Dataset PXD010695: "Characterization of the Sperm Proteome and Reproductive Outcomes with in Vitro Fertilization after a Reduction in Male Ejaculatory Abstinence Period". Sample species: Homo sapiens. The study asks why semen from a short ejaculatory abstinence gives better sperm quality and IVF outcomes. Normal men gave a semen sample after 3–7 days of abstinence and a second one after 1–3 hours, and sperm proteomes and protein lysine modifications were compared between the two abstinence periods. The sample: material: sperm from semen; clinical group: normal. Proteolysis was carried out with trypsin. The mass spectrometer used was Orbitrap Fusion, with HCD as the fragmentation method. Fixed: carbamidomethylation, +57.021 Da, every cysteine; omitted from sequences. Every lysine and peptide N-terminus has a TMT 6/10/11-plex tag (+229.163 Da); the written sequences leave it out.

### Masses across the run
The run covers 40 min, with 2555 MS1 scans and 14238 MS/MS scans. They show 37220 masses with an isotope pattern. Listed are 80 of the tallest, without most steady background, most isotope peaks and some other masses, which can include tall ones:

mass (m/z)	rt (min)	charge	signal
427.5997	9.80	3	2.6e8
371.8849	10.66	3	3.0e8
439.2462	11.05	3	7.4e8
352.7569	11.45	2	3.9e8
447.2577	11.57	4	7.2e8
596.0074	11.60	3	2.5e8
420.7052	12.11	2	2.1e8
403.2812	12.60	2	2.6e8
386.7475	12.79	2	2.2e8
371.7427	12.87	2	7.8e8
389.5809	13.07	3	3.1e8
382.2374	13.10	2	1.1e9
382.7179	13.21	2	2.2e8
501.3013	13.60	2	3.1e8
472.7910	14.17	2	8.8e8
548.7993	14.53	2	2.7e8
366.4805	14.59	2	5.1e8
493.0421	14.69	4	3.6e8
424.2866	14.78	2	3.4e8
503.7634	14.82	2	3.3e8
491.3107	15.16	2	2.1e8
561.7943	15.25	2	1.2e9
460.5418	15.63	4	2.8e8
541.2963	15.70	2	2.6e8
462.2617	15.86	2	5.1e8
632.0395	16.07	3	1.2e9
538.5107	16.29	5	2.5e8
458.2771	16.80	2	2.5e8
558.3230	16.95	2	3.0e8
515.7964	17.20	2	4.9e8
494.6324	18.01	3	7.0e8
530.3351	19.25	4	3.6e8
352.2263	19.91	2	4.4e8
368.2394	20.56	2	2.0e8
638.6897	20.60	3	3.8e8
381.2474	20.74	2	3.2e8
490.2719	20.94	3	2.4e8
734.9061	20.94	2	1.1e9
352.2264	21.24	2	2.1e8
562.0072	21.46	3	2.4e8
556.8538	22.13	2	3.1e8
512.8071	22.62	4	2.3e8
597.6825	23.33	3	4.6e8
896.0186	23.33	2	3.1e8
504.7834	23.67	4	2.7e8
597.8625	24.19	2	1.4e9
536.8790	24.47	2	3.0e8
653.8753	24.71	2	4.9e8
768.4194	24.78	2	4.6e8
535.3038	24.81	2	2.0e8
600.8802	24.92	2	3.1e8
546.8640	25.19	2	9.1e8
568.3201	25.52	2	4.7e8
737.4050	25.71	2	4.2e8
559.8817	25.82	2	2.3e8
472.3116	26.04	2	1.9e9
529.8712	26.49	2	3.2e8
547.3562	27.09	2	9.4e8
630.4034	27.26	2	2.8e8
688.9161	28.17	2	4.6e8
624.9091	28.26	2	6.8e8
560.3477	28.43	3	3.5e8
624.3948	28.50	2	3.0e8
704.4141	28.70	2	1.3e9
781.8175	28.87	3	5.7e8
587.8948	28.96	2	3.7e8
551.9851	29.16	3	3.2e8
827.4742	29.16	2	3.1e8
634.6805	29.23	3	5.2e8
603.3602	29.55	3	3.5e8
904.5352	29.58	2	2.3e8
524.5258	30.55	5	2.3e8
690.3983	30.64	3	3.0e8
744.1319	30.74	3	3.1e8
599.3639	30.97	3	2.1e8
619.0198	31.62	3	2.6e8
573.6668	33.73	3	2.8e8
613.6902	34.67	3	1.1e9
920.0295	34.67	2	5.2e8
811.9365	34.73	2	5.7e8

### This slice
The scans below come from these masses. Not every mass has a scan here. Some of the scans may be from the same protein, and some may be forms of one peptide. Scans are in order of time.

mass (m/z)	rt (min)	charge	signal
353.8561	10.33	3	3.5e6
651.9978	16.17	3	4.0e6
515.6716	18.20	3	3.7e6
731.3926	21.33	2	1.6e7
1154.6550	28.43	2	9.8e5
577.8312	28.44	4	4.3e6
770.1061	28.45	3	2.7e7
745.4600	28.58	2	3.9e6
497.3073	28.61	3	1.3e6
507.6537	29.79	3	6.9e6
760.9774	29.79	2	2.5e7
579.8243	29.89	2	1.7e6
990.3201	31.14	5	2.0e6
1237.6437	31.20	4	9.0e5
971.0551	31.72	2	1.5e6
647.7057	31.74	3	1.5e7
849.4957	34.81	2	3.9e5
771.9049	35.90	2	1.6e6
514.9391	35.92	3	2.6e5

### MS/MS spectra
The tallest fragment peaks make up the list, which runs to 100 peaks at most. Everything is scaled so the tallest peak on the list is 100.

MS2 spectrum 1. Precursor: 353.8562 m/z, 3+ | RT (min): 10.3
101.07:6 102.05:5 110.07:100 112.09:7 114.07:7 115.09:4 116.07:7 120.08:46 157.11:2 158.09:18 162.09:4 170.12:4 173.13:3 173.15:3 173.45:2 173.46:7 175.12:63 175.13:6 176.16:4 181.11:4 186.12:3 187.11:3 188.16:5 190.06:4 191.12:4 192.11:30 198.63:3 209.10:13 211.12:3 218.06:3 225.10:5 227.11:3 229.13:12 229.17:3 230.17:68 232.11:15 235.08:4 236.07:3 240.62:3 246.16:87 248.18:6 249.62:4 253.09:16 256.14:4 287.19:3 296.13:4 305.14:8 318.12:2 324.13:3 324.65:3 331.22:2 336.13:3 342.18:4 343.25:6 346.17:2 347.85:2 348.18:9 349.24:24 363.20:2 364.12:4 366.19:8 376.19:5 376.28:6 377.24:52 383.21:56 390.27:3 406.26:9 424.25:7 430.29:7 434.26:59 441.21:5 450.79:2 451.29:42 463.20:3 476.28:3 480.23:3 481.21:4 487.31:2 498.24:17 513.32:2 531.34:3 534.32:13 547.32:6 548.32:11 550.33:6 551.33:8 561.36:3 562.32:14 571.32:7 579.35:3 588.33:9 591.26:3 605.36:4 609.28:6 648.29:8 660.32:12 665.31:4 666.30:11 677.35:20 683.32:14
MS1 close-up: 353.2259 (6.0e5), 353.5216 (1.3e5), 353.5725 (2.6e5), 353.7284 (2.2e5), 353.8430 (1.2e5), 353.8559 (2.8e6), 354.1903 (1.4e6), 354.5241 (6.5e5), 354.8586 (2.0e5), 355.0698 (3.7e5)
Suggested sequence: FGQDHAR
Match confidence: 0.99
Protein: DnaJ homolog subfamily C member 13 (DNAJC13, O75165)
Interpreted peaks:
- Imm-Q, 101.07
- Imm-H, 110.07
- Imm-R-NH3, 112.09
- Imm-F, 120.08
- y1-H2O+, 157.11
- y1-NH3+, 158.09
- y1+, 175.12
- int. HA-CO, 181.11
- y3++, 192.11
- int. HA, 209.10
- int. DH-CO, 225.10
- y2-NH3+, 229.13
- tag ion, 230.17
- y4-H2O++, 240.62
- y2+, 246.16
- y4++, 249.62
- int. DH, 253.09
- y5-NH3++, 305.14
- int. DHA, 324.13
- precursor-H2O+++, 347.85
- precursor-NH3+++, 348.18
- a1+, 349.24
- y3-NH3+, 366.19
- b1+, 377.24
- y3+, 383.21
- a2+, 406.26
- b2+, 434.26
- y4-H2O+, 480.23
- y4-NH3+, 481.21
- y4+, 498.24
- a3+, 534.32
- b3+, 562.32
- y5-NH3+, 609.28
- b4-NH3+, 660.32
- y6-H2O+, 665.31
- y6-NH3+, 666.30
- b4+, 677.35
- y6+, 683.32

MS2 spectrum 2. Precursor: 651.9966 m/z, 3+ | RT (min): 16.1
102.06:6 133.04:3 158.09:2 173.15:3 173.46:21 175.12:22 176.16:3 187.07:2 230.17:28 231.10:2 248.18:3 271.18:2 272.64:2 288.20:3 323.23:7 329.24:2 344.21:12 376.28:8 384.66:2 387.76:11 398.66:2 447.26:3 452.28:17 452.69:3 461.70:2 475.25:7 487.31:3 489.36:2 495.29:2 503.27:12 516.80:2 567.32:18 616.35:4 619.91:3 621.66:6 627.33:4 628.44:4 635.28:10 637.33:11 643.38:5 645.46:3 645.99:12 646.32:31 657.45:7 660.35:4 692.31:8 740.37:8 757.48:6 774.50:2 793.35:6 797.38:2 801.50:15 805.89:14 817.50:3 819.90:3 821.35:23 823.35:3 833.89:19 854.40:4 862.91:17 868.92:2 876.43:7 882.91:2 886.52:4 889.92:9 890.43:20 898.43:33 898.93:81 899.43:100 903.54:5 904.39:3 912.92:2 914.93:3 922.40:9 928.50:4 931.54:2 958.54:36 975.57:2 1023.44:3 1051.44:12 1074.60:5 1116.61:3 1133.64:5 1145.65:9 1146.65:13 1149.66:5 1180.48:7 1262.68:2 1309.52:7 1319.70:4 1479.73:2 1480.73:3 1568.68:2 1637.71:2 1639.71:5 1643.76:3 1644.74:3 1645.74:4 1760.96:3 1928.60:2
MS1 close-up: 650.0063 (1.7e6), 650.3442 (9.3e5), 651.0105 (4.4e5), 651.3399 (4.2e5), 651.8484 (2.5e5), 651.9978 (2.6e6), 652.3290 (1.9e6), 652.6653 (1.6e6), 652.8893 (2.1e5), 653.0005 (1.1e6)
Suggested sequence: unidentified

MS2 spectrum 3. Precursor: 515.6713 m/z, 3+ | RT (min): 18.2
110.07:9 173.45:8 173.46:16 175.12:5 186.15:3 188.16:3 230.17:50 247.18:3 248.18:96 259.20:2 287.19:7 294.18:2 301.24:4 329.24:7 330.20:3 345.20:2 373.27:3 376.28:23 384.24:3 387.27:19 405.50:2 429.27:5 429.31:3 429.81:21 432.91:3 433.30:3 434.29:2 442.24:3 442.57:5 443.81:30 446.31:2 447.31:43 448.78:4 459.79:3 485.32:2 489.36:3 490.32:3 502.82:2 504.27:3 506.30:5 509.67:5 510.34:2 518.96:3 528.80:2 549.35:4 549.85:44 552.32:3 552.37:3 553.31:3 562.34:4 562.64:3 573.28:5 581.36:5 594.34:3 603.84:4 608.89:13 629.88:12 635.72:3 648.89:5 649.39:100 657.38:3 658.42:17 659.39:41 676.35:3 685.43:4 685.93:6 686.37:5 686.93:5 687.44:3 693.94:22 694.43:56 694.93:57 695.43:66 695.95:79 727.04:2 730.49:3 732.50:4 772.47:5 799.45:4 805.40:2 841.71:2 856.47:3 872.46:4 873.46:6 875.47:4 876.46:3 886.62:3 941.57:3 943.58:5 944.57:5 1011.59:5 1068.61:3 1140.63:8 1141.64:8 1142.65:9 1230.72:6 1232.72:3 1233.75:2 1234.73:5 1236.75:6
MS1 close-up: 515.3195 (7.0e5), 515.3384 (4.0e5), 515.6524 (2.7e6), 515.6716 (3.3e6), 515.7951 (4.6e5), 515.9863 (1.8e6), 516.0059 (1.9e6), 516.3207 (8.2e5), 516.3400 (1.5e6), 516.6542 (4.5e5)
Suggested sequence: VSKIPDAK
Match confidence: 0.99
Protein: Hyaluronidase PH-20 (SPAM1, P38567)
Interpreted peaks:
- tag ion, 230.17
- a1+, 301.24
- b1+, 329.24
- y4++, 330.20
- y1+, 376.28
- b3++, 387.27
- b4++, 443.81
- y2+, 447.31
- precursor-H2O+++, 509.67
- b6++, 549.85
- y3+, 562.34
- y7++, 608.89
- y4+, 659.39
- y5+, 772.47
- b4+, 886.62

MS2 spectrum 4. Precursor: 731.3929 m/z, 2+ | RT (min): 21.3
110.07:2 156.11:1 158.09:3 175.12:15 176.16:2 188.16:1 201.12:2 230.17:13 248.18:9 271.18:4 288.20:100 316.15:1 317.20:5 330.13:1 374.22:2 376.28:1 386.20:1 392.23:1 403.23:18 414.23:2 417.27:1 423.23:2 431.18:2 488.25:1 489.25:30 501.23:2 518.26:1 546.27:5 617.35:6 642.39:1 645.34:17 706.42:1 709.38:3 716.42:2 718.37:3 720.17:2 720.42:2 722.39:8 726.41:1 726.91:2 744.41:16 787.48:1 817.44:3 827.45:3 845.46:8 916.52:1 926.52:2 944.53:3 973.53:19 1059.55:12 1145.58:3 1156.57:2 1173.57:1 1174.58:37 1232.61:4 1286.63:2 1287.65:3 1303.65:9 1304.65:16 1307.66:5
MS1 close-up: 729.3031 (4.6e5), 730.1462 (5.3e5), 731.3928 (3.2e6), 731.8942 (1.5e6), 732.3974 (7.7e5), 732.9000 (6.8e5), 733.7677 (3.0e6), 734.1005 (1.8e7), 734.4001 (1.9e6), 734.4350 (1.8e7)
Suggested sequence: SGDGVVTVDDLR
Match confidence: 0.99
Protein: Calcyphosin (CAPS, Q13938)
Interpreted peaks:
- y1-NH3+, 158.09
- y1+, 175.12
- int. VT, 201.12
- tag ion, 230.17
- y2-NH3+, 271.18
- y2+, 288.20
- int. TVD, 316.15
- b1+, 317.20
- int. VDD, 330.13
- b2+, 374.22
- y3-NH3+, 386.20
- y3+, 403.23
- int. TVDD, 431.18
- b3+, 489.25
- y4-NH3+, 501.23
- y4+, 518.26
- b4+, 546.27
- a5+, 617.35
- b5+, 645.34
- a6+, 716.42
- y6+, 718.37
- precursor-H2O++, 722.39
- b6-H2O+, 726.41
- b6+, 744.41
- y7+, 817.44
- b7-H2O+, 827.45
- b7+, 845.46
- y8+, 916.52
- b8-H2O+, 926.52
- b8+, 944.53
- y9+, 973.53
- b9+, 1059.55
- y11+, 1145.58
- b10-H2O+, 1156.57
- b10+, 1174.58

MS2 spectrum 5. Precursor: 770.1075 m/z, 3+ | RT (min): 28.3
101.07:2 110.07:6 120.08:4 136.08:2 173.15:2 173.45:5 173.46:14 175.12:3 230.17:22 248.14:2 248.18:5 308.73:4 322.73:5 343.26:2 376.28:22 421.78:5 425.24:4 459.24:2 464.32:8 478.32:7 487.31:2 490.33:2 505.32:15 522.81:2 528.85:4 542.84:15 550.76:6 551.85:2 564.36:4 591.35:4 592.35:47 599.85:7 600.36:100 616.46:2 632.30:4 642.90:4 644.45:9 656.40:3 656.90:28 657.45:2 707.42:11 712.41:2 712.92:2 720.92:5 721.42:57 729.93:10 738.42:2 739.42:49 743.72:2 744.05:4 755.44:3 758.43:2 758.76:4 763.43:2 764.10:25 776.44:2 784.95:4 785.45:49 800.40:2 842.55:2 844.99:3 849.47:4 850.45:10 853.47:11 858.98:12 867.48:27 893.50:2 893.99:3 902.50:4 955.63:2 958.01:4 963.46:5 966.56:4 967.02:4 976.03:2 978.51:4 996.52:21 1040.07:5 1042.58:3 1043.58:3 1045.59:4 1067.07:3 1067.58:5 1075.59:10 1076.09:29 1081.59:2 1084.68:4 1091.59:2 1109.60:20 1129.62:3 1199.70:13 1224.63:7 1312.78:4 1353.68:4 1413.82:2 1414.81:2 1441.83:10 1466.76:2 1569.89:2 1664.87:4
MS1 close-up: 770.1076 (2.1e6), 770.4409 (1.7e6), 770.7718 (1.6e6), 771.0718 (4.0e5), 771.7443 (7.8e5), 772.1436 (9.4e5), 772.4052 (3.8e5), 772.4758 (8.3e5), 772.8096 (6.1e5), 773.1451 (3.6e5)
Suggested sequence: GKPTLEDLEQFSEK
Match confidence: 0.99
Protein: Hyaluronidase PH-20 (SPAM1, P38567)
Interpreted peaks:
- Imm-Q, 101.07
- Imm-F, 120.08
- tag ion, 230.17
- b2++, 322.73
- y1+, 376.28
- b4++, 421.78
- y5-H2O++, 425.24
- b5++, 478.32
- y2+, 505.32
- b6++, 542.84
- b7-H2O++, 591.35
- y3+, 592.35
- b7++, 600.36
- a2+, 616.46
- b2+, 644.45
- b8++, 656.90
- b9-H2O++, 712.41
- b9-H2O++ 13C, 712.92
- b9++, 721.42
- y4+, 739.42
- precursor-H2O+++, 764.10
- b10-H2O++, 776.44
- b10++, 785.45
- b4+, 842.55
- y5-H2O+, 849.47
- y5-NH3+, 850.45
- b11++, 858.98
- y5+, 867.48
- b12-H2O++, 893.50
- b12-NH3++, 893.99
- b12++, 902.50
- b5+, 955.63
- b13-H2O++, 958.01
- b13++, 967.02
- y6-H2O+, 978.51
- y6+, 996.52
- b6+, 1084.68
- y7-H2O+, 1091.59
- y7+, 1109.60
- b7+, 1199.70
- y8+, 1224.63
- b8+, 1312.78
- y9+, 1353.68
- b9+, 1441.83
- y10+, 1466.76
- b10+, 1569.89
- y12+, 1664.87

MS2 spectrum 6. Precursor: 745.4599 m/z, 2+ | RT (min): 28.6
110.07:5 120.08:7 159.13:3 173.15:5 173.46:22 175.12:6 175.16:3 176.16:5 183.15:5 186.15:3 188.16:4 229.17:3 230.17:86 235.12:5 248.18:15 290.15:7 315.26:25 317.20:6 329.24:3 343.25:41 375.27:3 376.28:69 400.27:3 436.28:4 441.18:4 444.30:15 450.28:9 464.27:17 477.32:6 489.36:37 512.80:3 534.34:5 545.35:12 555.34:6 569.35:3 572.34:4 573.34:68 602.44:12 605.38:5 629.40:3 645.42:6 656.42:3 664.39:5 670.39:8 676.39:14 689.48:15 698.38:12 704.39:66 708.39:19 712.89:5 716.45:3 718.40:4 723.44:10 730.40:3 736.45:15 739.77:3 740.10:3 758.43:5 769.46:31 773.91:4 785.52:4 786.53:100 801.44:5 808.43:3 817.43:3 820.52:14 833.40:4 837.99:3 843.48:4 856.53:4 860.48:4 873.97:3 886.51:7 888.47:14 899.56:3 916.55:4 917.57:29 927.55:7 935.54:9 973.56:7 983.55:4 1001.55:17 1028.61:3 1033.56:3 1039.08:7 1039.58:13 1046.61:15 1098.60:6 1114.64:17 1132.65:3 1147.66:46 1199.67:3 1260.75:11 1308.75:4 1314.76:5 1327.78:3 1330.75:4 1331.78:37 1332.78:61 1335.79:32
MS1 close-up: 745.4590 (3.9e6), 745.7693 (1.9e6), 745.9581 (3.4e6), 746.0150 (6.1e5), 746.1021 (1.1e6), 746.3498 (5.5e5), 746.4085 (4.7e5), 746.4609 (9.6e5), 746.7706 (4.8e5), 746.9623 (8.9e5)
Suggested sequence: ITEMPSIIK
Match confidence: 0.99
Protein: DnaJ homolog subfamily C member 13 (DNAJC13, O75165)
Interpreted peaks:
- tag ion, 230.17
- a1+, 315.26
- b1+, 343.25
- y1+, 376.28
- b2+, 444.30
- y6-H2O++, 450.28
- y2+, 489.36
- a3+, 545.35
- b3+, 573.34
- y3+, 602.44
- a4+, 676.39
- y4+, 689.48
- b4+, 704.39
- precursor-H2O++, 736.45
- y5+, 786.53
- b5+, 801.44
- a6+, 860.48
- b6+, 888.47
- y6-H2O+, 899.56
- y6+, 917.57
- a7+, 973.56
- b7-H2O+, 983.55
- b7+, 1001.55
- y7-H2O+, 1028.61
- y7+, 1046.61
- b8+, 1114.64
- y8+, 1147.66

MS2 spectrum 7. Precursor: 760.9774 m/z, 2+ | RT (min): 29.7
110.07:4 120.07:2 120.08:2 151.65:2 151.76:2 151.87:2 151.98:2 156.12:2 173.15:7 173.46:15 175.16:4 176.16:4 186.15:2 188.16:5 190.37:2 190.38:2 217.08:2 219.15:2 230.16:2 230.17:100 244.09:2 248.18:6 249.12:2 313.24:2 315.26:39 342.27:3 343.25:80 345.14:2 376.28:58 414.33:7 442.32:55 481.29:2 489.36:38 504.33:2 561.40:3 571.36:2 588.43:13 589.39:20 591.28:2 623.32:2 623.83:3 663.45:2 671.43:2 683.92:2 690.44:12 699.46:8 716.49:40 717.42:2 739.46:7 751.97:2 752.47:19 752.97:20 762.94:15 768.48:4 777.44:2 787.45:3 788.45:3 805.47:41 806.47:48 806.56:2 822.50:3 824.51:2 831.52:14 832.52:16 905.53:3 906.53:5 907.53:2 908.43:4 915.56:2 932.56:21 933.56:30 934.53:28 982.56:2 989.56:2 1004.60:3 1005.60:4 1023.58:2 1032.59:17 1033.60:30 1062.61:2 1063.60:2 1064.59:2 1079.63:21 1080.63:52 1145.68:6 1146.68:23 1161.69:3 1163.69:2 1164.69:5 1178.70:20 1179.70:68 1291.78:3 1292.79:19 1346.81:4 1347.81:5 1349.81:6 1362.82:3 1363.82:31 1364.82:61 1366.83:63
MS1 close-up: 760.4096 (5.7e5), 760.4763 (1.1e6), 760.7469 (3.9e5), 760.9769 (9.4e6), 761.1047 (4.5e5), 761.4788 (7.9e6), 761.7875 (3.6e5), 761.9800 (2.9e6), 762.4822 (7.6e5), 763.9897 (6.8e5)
Suggested sequence: IVFTDQVLK
Match confidence: 0.99
Protein: Hyaluronidase PH-20 (SPAM1, P38567)
Interpreted peaks:
- Imm-F, 120.08
- int. TD, 217.08
- tag ion, 230.17
- int. DQ, 244.09
- int. FT, 249.12
- a1+, 315.26
- b1+, 343.25
- int. TDQ, 345.14
- y1+, 376.28
- a2+, 414.33
- b2+, 442.32
- y2+, 489.36
- a3+, 561.40
- y3+, 588.43
- b3+, 589.39
- b4+, 690.44
- y4-NH3+, 699.46
- y4+, 716.49
- precursor-H2O++, 751.97
- b5-H2O+, 787.45
- b5-H2O+ 13C, 788.45
- b5+, 805.47
- y5+, 831.52
- y6+, 932.56
- a7+, 1004.60
- b7+, 1032.59
- y7-NH3+, 1062.61
- y7-NH3+ 13C, 1063.60
- y7+, 1079.63
- b8+, 1145.68
- y8+, 1178.70

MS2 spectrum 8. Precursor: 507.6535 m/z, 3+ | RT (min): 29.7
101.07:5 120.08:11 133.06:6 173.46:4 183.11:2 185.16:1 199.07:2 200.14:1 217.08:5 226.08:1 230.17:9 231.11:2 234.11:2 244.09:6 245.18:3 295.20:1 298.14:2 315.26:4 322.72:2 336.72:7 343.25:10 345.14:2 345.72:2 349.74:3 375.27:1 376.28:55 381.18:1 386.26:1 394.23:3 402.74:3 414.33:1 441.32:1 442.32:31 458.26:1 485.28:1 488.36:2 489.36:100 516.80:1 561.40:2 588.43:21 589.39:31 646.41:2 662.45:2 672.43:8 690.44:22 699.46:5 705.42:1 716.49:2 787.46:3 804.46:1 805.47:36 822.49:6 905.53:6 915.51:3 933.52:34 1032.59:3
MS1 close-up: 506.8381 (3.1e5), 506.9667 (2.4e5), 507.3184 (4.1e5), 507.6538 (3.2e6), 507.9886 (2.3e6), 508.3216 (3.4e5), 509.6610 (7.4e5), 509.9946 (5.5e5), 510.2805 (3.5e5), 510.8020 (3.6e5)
The same neutral mass as scan 7, at another charge and at about the same time. Shared peaks include scan 7's b3+, b4+, b5+, b7+, y1+, y2+, y3+ and y4+.
Suggested sequence: IVFTDQVLK
Match confidence: 0.99
Protein: Hyaluronidase PH-20 (SPAM1, P38567)
Interpreted peaks:
- Imm-Q, 101.07
- Imm-F, 120.08
- int. TD-H2O, 199.07
- int. TD, 217.08
- tag ion, 230.17
- int. DQ, 244.09
- y2++, 245.18
- a1+, 315.26
- b1+, 343.25
- int. TDQ, 345.14
- y1+, 376.28
- a2+, 414.33
- b2+, 442.32
- y2+, 489.36
- a3+, 561.40
- y3+, 588.43
- b3+, 589.39
- a4+, 662.45
- b4-H2O+, 672.43
- b4+, 690.44
- y4-NH3+, 699.46
- y4+, 716.49
- b5-H2O+, 787.46
- b5+, 805.47
- a6+, 905.53
- b6-H2O+, 915.51
- b6+, 933.52
- b7+, 1032.59

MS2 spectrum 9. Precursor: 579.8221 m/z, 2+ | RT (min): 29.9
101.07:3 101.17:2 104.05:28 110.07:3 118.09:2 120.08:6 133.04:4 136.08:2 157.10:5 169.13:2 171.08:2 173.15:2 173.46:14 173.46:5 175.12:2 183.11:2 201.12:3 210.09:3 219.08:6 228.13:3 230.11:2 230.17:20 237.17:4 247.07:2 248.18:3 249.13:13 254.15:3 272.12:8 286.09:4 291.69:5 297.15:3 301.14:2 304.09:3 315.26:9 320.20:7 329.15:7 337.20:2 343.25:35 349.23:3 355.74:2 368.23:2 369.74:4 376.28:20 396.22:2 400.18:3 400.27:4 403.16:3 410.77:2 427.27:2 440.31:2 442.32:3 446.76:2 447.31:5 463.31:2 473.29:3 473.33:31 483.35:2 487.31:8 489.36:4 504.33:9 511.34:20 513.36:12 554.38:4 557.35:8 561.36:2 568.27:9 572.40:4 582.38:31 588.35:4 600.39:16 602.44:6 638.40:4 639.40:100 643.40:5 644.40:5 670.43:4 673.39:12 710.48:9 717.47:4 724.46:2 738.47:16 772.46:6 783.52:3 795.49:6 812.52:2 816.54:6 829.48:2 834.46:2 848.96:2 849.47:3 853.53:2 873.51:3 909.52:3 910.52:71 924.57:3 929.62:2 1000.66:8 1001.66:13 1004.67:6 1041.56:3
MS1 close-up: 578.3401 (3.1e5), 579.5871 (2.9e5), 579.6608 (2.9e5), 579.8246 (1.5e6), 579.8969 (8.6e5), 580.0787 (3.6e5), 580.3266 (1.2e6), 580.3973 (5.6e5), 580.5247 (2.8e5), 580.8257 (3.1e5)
Suggested sequence: LPAAGVGDMV
Match confidence: 0.99
Protein: Large ribosomal subunit protein uL14 (RPL23, P62829)
Interpreted peaks:
- Imm-M, 104.05
- y1+, 118.09
- int. GV, 157.10
- int. DM-CO, 219.08
- int. AGV, 228.13
- tag ion, 230.17
- int. DM, 247.07
- y2+, 249.13
- int. VGD, 272.12
- int. PAAG, 297.15
- int. GDM, 304.09
- a1+, 315.26
- int. GVGD, 329.15
- b1+, 343.25
- int. PAAGV, 396.22
- y4-H2O+, 403.16
- b2+, 440.31
- a3+, 483.35
- b3+, 511.34
- a4+, 554.38
- b4+, 582.38
- b5+, 639.40
- a6+, 710.48
- b6+, 738.47
- b7+, 795.49
- b8+, 910.52
- b9+, 1041.56

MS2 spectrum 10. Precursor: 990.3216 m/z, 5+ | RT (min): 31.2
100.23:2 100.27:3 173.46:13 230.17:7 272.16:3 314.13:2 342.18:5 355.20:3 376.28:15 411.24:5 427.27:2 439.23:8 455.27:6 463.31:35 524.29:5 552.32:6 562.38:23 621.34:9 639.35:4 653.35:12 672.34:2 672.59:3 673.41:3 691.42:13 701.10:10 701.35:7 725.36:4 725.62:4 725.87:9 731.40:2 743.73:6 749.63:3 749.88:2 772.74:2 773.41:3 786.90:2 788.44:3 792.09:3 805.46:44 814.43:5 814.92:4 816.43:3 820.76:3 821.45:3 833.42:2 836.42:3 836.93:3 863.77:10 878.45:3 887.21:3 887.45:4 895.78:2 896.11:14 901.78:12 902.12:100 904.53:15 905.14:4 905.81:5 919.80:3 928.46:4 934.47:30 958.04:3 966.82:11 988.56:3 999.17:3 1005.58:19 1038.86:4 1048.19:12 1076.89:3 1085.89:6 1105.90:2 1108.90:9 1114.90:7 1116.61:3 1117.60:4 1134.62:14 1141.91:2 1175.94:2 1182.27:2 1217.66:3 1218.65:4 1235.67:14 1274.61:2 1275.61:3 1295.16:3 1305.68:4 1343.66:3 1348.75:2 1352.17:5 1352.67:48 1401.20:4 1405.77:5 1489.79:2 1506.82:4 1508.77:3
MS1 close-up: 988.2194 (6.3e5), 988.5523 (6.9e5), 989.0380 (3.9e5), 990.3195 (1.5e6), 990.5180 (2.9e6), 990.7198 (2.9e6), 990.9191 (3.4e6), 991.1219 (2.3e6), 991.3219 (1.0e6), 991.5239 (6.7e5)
Suggested sequence: SCKPETSGPPQEDKSGSEDPPPFLSVTGLTETVNEVSK
Match confidence: 0.99
Protein: T-complex protein 11 homolog (TCP11, Q8WWU5)
Interpreted peaks:
- tag ion, 230.17
- int. TGL, 272.16
- int. PPF, 342.18
- y1+, 376.28
- int. PPPF, 439.23
- int. PPFL, 455.27
- y2+, 463.31
- int. PPPFL, 552.32
- y3+, 562.38
- int. PPPFLS, 639.35
- b8++, 653.35
- y4-H2O+, 673.41
- y4+, 691.42
- b14+++, 743.73
- b15+++, 772.74
- y5-NH3+, 788.44
- y5+, 805.46
- b11++, 814.43
- b17+++, 820.76
- b18+++, 863.77
- b19+++, 902.12
- y6+, 904.53
- b20+++, 934.47
- b21+++, 966.82
- y7-NH3+, 988.56
- b22+++, 999.17
- y7+, 1005.58
- b23+++, 1048.19
- b24+++, 1085.89
- b25+++, 1114.90
- y8-H2O+, 1116.61
- y8-NH3+, 1117.60
- y8+, 1134.62
- y9-H2O+, 1217.66
- y9-NH3+, 1218.65
- y9+, 1235.67
- b18++, 1295.16
- b8+, 1305.68
- b19-H2O++, 1343.66
- y10+, 1348.75
- b19++, 1352.67
- b20++, 1401.20
- y11+, 1405.77
- y12-NH3+, 1489.79
- y12+, 1506.82

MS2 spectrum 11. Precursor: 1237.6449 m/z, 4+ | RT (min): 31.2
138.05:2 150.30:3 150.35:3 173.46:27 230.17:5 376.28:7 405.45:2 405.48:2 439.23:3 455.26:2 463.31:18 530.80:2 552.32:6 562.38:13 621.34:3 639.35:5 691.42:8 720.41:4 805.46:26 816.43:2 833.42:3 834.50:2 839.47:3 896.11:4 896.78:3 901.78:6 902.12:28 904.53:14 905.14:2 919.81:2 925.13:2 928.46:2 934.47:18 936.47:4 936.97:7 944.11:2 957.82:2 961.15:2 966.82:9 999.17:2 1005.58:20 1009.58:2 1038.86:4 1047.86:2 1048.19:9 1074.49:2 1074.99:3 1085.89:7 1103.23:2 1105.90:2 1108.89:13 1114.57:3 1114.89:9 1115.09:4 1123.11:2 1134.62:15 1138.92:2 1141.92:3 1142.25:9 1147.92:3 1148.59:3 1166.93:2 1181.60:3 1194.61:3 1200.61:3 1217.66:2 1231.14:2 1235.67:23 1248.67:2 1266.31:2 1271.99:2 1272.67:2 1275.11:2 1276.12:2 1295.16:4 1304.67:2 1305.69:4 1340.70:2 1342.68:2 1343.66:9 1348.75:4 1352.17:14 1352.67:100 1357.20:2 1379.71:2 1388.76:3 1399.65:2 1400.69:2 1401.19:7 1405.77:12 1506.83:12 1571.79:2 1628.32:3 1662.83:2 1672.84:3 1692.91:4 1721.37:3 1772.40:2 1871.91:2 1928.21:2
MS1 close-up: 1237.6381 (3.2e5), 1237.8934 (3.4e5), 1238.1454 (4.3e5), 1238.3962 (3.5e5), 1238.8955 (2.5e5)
The same neutral mass as scan 10, in a different charge state and at about the same time. The peaks in common include that scan's y5+, y6+, y7+, y8+, y9+, y10+, y11+ and y12+.
Suggested sequence: SCKPETSGPPQEDKSGSEDPPPFLSVTGLTETVNEVSK
Match confidence: 0.99
Protein: T-complex protein 11 homolog (TCP11, Q8WWU5)
Interpreted peaks:
- tag ion, 230.17
- y1+, 376.28
- int. PPPF, 439.23
- int. PPFL, 455.26
- y2+, 463.31
- b5++, 530.80
- int. PPPFL, 552.32
- y3+, 562.38
- int. PPPFLS, 639.35
- y4+, 691.42
- y5+, 805.46
- b3+, 834.50
- b19+++, 902.12
- y6+, 904.53
- b20+++, 934.47
- b13++, 936.47
- b13++ 13C, 936.97
- b21+++, 966.82
- b22+++, 999.17
- y7+, 1005.58
- b23+++, 1048.19
- b24+++, 1085.89
- b25+++, 1114.89
- b14++, 1115.09
- y8+, 1134.62
- b26+++, 1147.92
- b27+++, 1181.60
- b28+++, 1200.61
- y9-H2O+, 1217.66
- y9+, 1235.67
- b7+, 1248.67
- b30+++, 1271.99
- b18++, 1295.16
- b8+, 1305.69
- b19-H2O++, 1343.66
- y10+, 1348.75
- b19++, 1352.67
- y11-NH3+, 1388.76
- b20++, 1401.19
- y11+, 1405.77
- y12+, 1506.83
- b23++, 1571.79
- b24++, 1628.32
- b25-H2O++, 1662.83
- y14+, 1692.91
- b26++, 1721.37
- b13+, 1871.91

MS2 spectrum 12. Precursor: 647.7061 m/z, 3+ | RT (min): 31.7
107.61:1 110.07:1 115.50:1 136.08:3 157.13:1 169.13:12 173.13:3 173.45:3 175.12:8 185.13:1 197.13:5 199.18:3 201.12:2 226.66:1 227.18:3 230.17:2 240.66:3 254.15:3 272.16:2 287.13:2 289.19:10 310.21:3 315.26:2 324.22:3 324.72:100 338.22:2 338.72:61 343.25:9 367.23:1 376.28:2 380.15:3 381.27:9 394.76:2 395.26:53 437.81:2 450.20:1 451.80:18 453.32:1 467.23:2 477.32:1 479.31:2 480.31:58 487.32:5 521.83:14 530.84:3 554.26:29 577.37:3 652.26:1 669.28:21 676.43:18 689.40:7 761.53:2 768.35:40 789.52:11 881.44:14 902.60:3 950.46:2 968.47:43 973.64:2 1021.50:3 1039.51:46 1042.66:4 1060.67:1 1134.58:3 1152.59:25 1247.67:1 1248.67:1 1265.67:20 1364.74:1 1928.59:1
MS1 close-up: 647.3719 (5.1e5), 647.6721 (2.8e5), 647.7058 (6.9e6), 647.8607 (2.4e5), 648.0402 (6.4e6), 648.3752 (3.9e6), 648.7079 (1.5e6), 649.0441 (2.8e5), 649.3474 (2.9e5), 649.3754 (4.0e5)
Suggested sequence: LHPVILASIVDSYER
Match confidence: 0.99
Protein: Eukaryotic translation initiation factor 3 subunit F (EIF3F, O00303)
Interpreted peaks:
- Imm-H, 110.07
- Imm-Y, 136.08
- int. LA-CO, 157.13
- int. PV-CO, 169.13
- int. SI-CO, 173.13
- y1+, 175.12
- int. LA, 185.13
- int. PV, 197.13
- int. IL-CO, 199.18
- int. SI, 201.12
- int. IL, 227.18
- tag ion, 230.17
- b2++, 240.66
- int. LAS-H2O, 254.15
- int. LAS, 272.16
- y2-NH3+, 287.13
- b3++, 289.19
- int. PVI, 310.21
- a1+, 315.26
- b4++, 338.72
- b1+, 343.25
- int. SYE, 380.15
- b5++, 395.26
- y3-NH3+, 450.20
- b6++, 451.80
- y3+, 467.23
- b2+, 480.31
- b7++, 487.32
- b8-H2O++, 521.83
- b8++, 530.84
- y4+, 554.26
- b3+, 577.37
- y5-NH3+, 652.26
- y5+, 669.28
- b4+, 676.43
- a5+, 761.53
- y6+, 768.35
- b5+, 789.52
- y7+, 881.44
- b6+, 902.60
- y8-H2O+, 950.46
- y8+, 968.47
- b7+, 973.64
- y9-H2O+, 1021.50
- y9+, 1039.51
- b8-H2O+, 1042.66
- b8+, 1060.67
- y10-H2O+, 1134.58
- y10+, 1152.59
- y11-H2O+, 1247.67
- y11-H2O+ 13C, 1248.67
- y11+, 1265.67
- y12+, 1364.74

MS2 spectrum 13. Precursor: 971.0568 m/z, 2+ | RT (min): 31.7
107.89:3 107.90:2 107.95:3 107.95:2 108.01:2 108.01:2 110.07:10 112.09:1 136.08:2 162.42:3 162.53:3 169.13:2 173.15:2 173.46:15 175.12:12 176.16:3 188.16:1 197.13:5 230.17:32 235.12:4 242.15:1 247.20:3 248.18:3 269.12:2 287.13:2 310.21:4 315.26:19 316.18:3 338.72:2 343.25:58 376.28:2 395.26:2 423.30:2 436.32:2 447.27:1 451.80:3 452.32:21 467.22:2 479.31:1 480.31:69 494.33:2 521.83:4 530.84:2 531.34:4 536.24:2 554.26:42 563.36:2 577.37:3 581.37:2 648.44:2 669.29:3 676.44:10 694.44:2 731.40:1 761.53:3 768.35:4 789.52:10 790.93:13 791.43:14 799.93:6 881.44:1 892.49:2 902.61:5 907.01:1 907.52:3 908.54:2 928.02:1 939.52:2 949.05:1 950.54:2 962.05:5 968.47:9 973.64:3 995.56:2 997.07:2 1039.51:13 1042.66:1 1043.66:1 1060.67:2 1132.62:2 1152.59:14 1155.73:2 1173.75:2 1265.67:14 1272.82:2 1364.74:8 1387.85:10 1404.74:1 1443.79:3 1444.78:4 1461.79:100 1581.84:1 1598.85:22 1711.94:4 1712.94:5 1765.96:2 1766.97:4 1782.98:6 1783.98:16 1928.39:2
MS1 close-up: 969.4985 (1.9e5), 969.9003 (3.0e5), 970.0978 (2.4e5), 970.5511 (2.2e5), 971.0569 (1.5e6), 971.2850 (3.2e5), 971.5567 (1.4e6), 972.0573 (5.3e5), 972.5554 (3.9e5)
Same neutral mass as scan 12, at another charge and at about the same time. Shared peaks include scan 12's y5+, y6+, y7+, y8+, y9+, y10+, y11+ and y12+.
Suggested sequence: LHPVILASIVDSYER
Match confidence: 0.99
Protein: Eukaryotic translation initiation factor 3 subunit F (EIF3F, O00303)
Interpreted peaks:
- Imm-H, 110.07
- Imm-R-NH3, 112.09
- Imm-Y, 136.08
- int. PV-CO, 169.13
- y1+, 175.12
- int. PV, 197.13
- tag ion, 230.17
- int. HP, 235.12
- y2-NH3+, 287.13
- int. PVI, 310.21
- a1+, 315.26
- b1+, 343.25
- int. PVIL, 423.30
- int. HPVI, 447.27
- a2+, 452.32
- y3+, 467.22
- b2+, 480.31
- int. PVILA, 494.33
- b8-H2O++, 521.83
- b8++, 530.84
- y4-H2O+, 536.24
- y4+, 554.26
- b3+, 577.37
- int. PVILAS, 581.37
- a4+, 648.44
- y5+, 669.29
- b4+, 676.44
- b11++, 694.44
- y13++, 731.40
- a5+, 761.53
- y6+, 768.35
- b5+, 789.52
- y14-H2O++, 790.93
- y14-H2O++ 13C, 791.43
- y14++, 799.93
- y7+, 881.44
- b6+, 902.61
- precursor-H2O++, 962.05
- y8+, 968.47
- b7+, 973.64
- y9+, 1039.51
- b8-H2O+, 1042.66
- b8-H2O+ 13C, 1043.66
- b8+, 1060.67
- y10+, 1152.59
- b9-H2O+, 1155.73
- b9+, 1173.75
- y11+, 1265.67
- b10+, 1272.82
- y12+, 1364.74
- b11+, 1387.85
- y13-H2O+, 1443.79
- y13-NH3+, 1444.78
- y13+, 1461.79
- y14-NH3+, 1581.84
- y14+, 1598.85
- b14+, 1766.97

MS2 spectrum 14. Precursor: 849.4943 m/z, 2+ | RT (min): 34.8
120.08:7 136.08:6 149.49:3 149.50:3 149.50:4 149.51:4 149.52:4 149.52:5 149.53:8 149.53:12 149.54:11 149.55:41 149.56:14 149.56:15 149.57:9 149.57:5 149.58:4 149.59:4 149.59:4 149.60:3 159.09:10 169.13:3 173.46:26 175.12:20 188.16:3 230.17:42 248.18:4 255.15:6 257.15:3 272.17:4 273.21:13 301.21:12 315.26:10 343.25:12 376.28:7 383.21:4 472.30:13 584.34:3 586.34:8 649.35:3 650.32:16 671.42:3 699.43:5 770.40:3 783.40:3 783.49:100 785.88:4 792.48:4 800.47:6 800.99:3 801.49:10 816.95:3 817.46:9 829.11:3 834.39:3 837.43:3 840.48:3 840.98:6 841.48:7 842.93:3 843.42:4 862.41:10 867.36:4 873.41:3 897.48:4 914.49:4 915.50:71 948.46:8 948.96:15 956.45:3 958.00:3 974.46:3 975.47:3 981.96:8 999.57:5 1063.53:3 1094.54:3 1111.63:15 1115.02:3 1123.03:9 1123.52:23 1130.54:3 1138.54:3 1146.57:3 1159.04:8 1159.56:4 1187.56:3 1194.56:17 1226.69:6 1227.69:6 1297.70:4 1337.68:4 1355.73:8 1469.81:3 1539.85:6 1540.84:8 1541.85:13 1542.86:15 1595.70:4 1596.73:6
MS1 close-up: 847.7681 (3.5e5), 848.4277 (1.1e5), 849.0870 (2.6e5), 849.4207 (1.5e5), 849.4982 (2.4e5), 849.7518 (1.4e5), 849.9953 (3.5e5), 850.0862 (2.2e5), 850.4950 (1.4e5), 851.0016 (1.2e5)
Suggested sequence: LENITDPVWLLR
Match confidence: 0.99
Protein: T-complex protein 11 homolog (TCP11, Q8WWU5)
Interpreted peaks:
- Imm-W, 159.09
- y1+, 175.12
- tag ion, 230.17
- a1+, 315.26
- b1+, 343.25
- int. PVW, 383.21
- b2+, 472.30
- b3+, 586.34
- b4+, 699.43
- y6+, 783.49
- b5+, 800.47
- precursor-H2O++, 840.48
- precursor-NH3++, 840.98
- precursor-NH3++ 13C, 841.48
- b6-H2O+, 897.48
- b6+, 915.50
- y8+, 999.57
- b8+, 1111.63
- y10+, 1226.69
- y10+ 13C, 1227.69
- b9+, 1297.70
- y11+, 1355.73

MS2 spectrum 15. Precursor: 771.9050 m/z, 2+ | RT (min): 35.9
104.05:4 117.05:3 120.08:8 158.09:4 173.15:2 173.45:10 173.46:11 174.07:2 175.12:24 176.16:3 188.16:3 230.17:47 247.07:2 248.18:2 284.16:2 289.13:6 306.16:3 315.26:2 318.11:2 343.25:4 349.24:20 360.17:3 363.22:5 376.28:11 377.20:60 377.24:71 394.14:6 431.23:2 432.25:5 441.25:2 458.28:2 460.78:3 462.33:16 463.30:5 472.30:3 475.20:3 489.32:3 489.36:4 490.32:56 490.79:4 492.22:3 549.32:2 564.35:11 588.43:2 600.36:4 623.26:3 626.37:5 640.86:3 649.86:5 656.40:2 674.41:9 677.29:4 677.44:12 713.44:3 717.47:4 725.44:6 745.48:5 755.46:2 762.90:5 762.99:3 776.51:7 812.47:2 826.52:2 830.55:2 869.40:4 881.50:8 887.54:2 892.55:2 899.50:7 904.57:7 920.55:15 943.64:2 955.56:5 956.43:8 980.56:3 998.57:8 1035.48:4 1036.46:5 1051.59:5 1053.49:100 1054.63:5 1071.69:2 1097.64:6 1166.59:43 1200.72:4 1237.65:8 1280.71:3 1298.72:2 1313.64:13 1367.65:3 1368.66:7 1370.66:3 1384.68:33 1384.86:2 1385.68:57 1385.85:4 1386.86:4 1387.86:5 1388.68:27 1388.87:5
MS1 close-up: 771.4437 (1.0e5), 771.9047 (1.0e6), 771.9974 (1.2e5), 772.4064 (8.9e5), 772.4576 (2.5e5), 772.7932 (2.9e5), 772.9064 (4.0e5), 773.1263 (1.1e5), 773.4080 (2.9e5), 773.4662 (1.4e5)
Suggested sequence: FLPSVFMDAMR
Match confidence: 0.99
Protein: DnaJ homolog subfamily C member 13 (DNAJC13, O75165)
Interpreted peaks:
- Imm-M, 104.05
- Imm-F, 120.08
- y1-NH3+, 158.09
- y1+, 175.12
- tag ion, 230.17
- int. MD, 247.07
- int. PSV, 284.16
- y2-NH3+, 289.13
- y2+, 306.16
- int. MDA, 318.11
- a1+, 349.24
- y3-NH3+, 360.17
- y3+, 377.20
- b1+, 377.24
- int. FMD, 394.14
- int. PSVF, 431.23
- a2+, 462.33
- y4-NH3+, 475.20
- b2+, 490.32
- y4+, 492.22
- y5+, 623.26
- b4-H2O+, 656.40
- b4+, 674.41
- int. PSVFMD, 677.29
- b5-H2O+, 755.46
- precursor-H2O++, 762.90
- y7+, 869.40
- a6+, 892.55
- b6+, 920.55
- y8+, 956.43
- y9-H2O+, 1035.48
- y9-NH3+, 1036.46
- b7+, 1051.59
- y9+, 1053.49
- b9+, 1237.65

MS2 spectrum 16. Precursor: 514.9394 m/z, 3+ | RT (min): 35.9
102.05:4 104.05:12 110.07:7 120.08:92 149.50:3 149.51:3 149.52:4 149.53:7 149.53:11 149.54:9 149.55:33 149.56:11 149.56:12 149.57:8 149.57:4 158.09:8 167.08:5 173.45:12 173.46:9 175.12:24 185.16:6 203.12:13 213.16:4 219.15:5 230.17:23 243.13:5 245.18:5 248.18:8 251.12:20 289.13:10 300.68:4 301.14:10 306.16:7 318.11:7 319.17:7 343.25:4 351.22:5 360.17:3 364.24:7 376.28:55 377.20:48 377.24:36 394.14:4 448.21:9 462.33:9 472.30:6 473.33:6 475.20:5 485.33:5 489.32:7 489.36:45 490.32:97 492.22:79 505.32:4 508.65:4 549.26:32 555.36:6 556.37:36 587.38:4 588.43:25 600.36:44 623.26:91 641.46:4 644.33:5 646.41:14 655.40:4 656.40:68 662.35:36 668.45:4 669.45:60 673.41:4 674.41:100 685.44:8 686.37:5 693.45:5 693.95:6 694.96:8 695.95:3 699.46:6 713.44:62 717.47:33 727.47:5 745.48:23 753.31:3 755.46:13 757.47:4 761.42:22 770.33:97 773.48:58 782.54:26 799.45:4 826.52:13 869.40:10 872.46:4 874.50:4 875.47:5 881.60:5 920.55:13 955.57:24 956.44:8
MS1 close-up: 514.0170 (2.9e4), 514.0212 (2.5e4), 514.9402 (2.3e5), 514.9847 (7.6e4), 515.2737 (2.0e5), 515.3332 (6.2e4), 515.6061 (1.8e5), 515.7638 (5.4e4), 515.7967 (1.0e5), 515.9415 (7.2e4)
Same neutral mass as scan 15, at another charge and at about the same time. The peaks in common include scan 15's b6+, y1+, y2+, y3+, y4+, y5+, y7+ and y8+.
Suggested sequence: FLPSVFMDAMR
Match confidence: 0.99
Protein: DnaJ homolog subfamily C member 13 (DNAJC13, O75165)
Interpreted peaks:
- Imm-M, 104.05
- Imm-F, 120.08
- y1-NH3+, 158.09
- y1+, 175.12
- tag ion, 230.17
- y2-NH3+, 289.13
- y2+, 306.16
- int. MDA, 318.11
- y3-NH3+, 360.17
- y3+, 377.20
- b1+, 377.24
- int. FMD, 394.14
- a2+, 462.33
- y4-NH3+, 475.20
- b2+, 490.32
- y4+, 492.22
- b3+, 587.38
- y5+, 623.26
- a4+, 646.41
- b4-H2O+, 656.40
- b4+, 674.41
- a5+, 745.48
- y6-NH3+, 753.31
- b5-H2O+, 755.46
- y6+, 770.33
- b5+, 773.48
- y7+, 869.40
- b6+, 920.55
- y8+, 956.44

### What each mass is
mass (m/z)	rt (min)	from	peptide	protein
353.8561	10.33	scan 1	FGQDHAR	DNAJC13
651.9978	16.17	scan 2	unknown	-
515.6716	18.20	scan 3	VSKIPDAK	SPAM1
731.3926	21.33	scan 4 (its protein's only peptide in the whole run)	SGDGVVTVDDLR	CAPS (rests on one peptide)
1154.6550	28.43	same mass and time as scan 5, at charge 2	GKPTLEDLEQFSEK	SPAM1
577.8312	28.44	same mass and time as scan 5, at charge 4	GKPTLEDLEQFSEK	SPAM1
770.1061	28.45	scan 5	GKPTLEDLEQFSEK	SPAM1
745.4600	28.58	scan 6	ITEMPSIIK	DNAJC13
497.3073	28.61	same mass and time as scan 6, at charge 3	ITEMPSIIK	DNAJC13
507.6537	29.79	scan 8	IVFTDQVLK	SPAM1
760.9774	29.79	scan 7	IVFTDQVLK	SPAM1
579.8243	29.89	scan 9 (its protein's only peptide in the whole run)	LPAAGVGDMV	RPL23 (rests on one peptide)
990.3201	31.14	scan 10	SCKPETSGPPQEDKSGSEDPPPFLSVTGLTETVNEVSK	TCP11
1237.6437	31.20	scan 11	SCKPETSGPPQEDKSGSEDPPPFLSVTGLTETVNEVSK	TCP11
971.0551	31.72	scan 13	LHPVILASIVDSYER	EIF3F
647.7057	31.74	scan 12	LHPVILASIVDSYER	EIF3F
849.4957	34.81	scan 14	LENITDPVWLLR	TCP11
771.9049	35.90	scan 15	FLPSVFMDAMR	DNAJC13
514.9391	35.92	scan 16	FLPSVFMDAMR	DNAJC13

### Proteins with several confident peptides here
- Scans 1, 6, 15 and 16: 3 peptides of DnaJ homolog subfamily C member 13 (DNAJC13, O75165). These scans cover residues 765-771, 1494-1502 and 1899-1909 of its 2243 residues.
- Scans 3, 5, 7 and 8: 3 peptides of Hyaluronidase PH-20 (SPAM1, P38567). These scans cover residues 288-295, 306-314 and 419-432 of its 509 residues.
- Scans 10, 11 and 14: 2 peptides of T-complex protein 11 homolog (TCP11, Q8WWU5). These scans cover residues 20-57 and 182-193 of its 503 residues.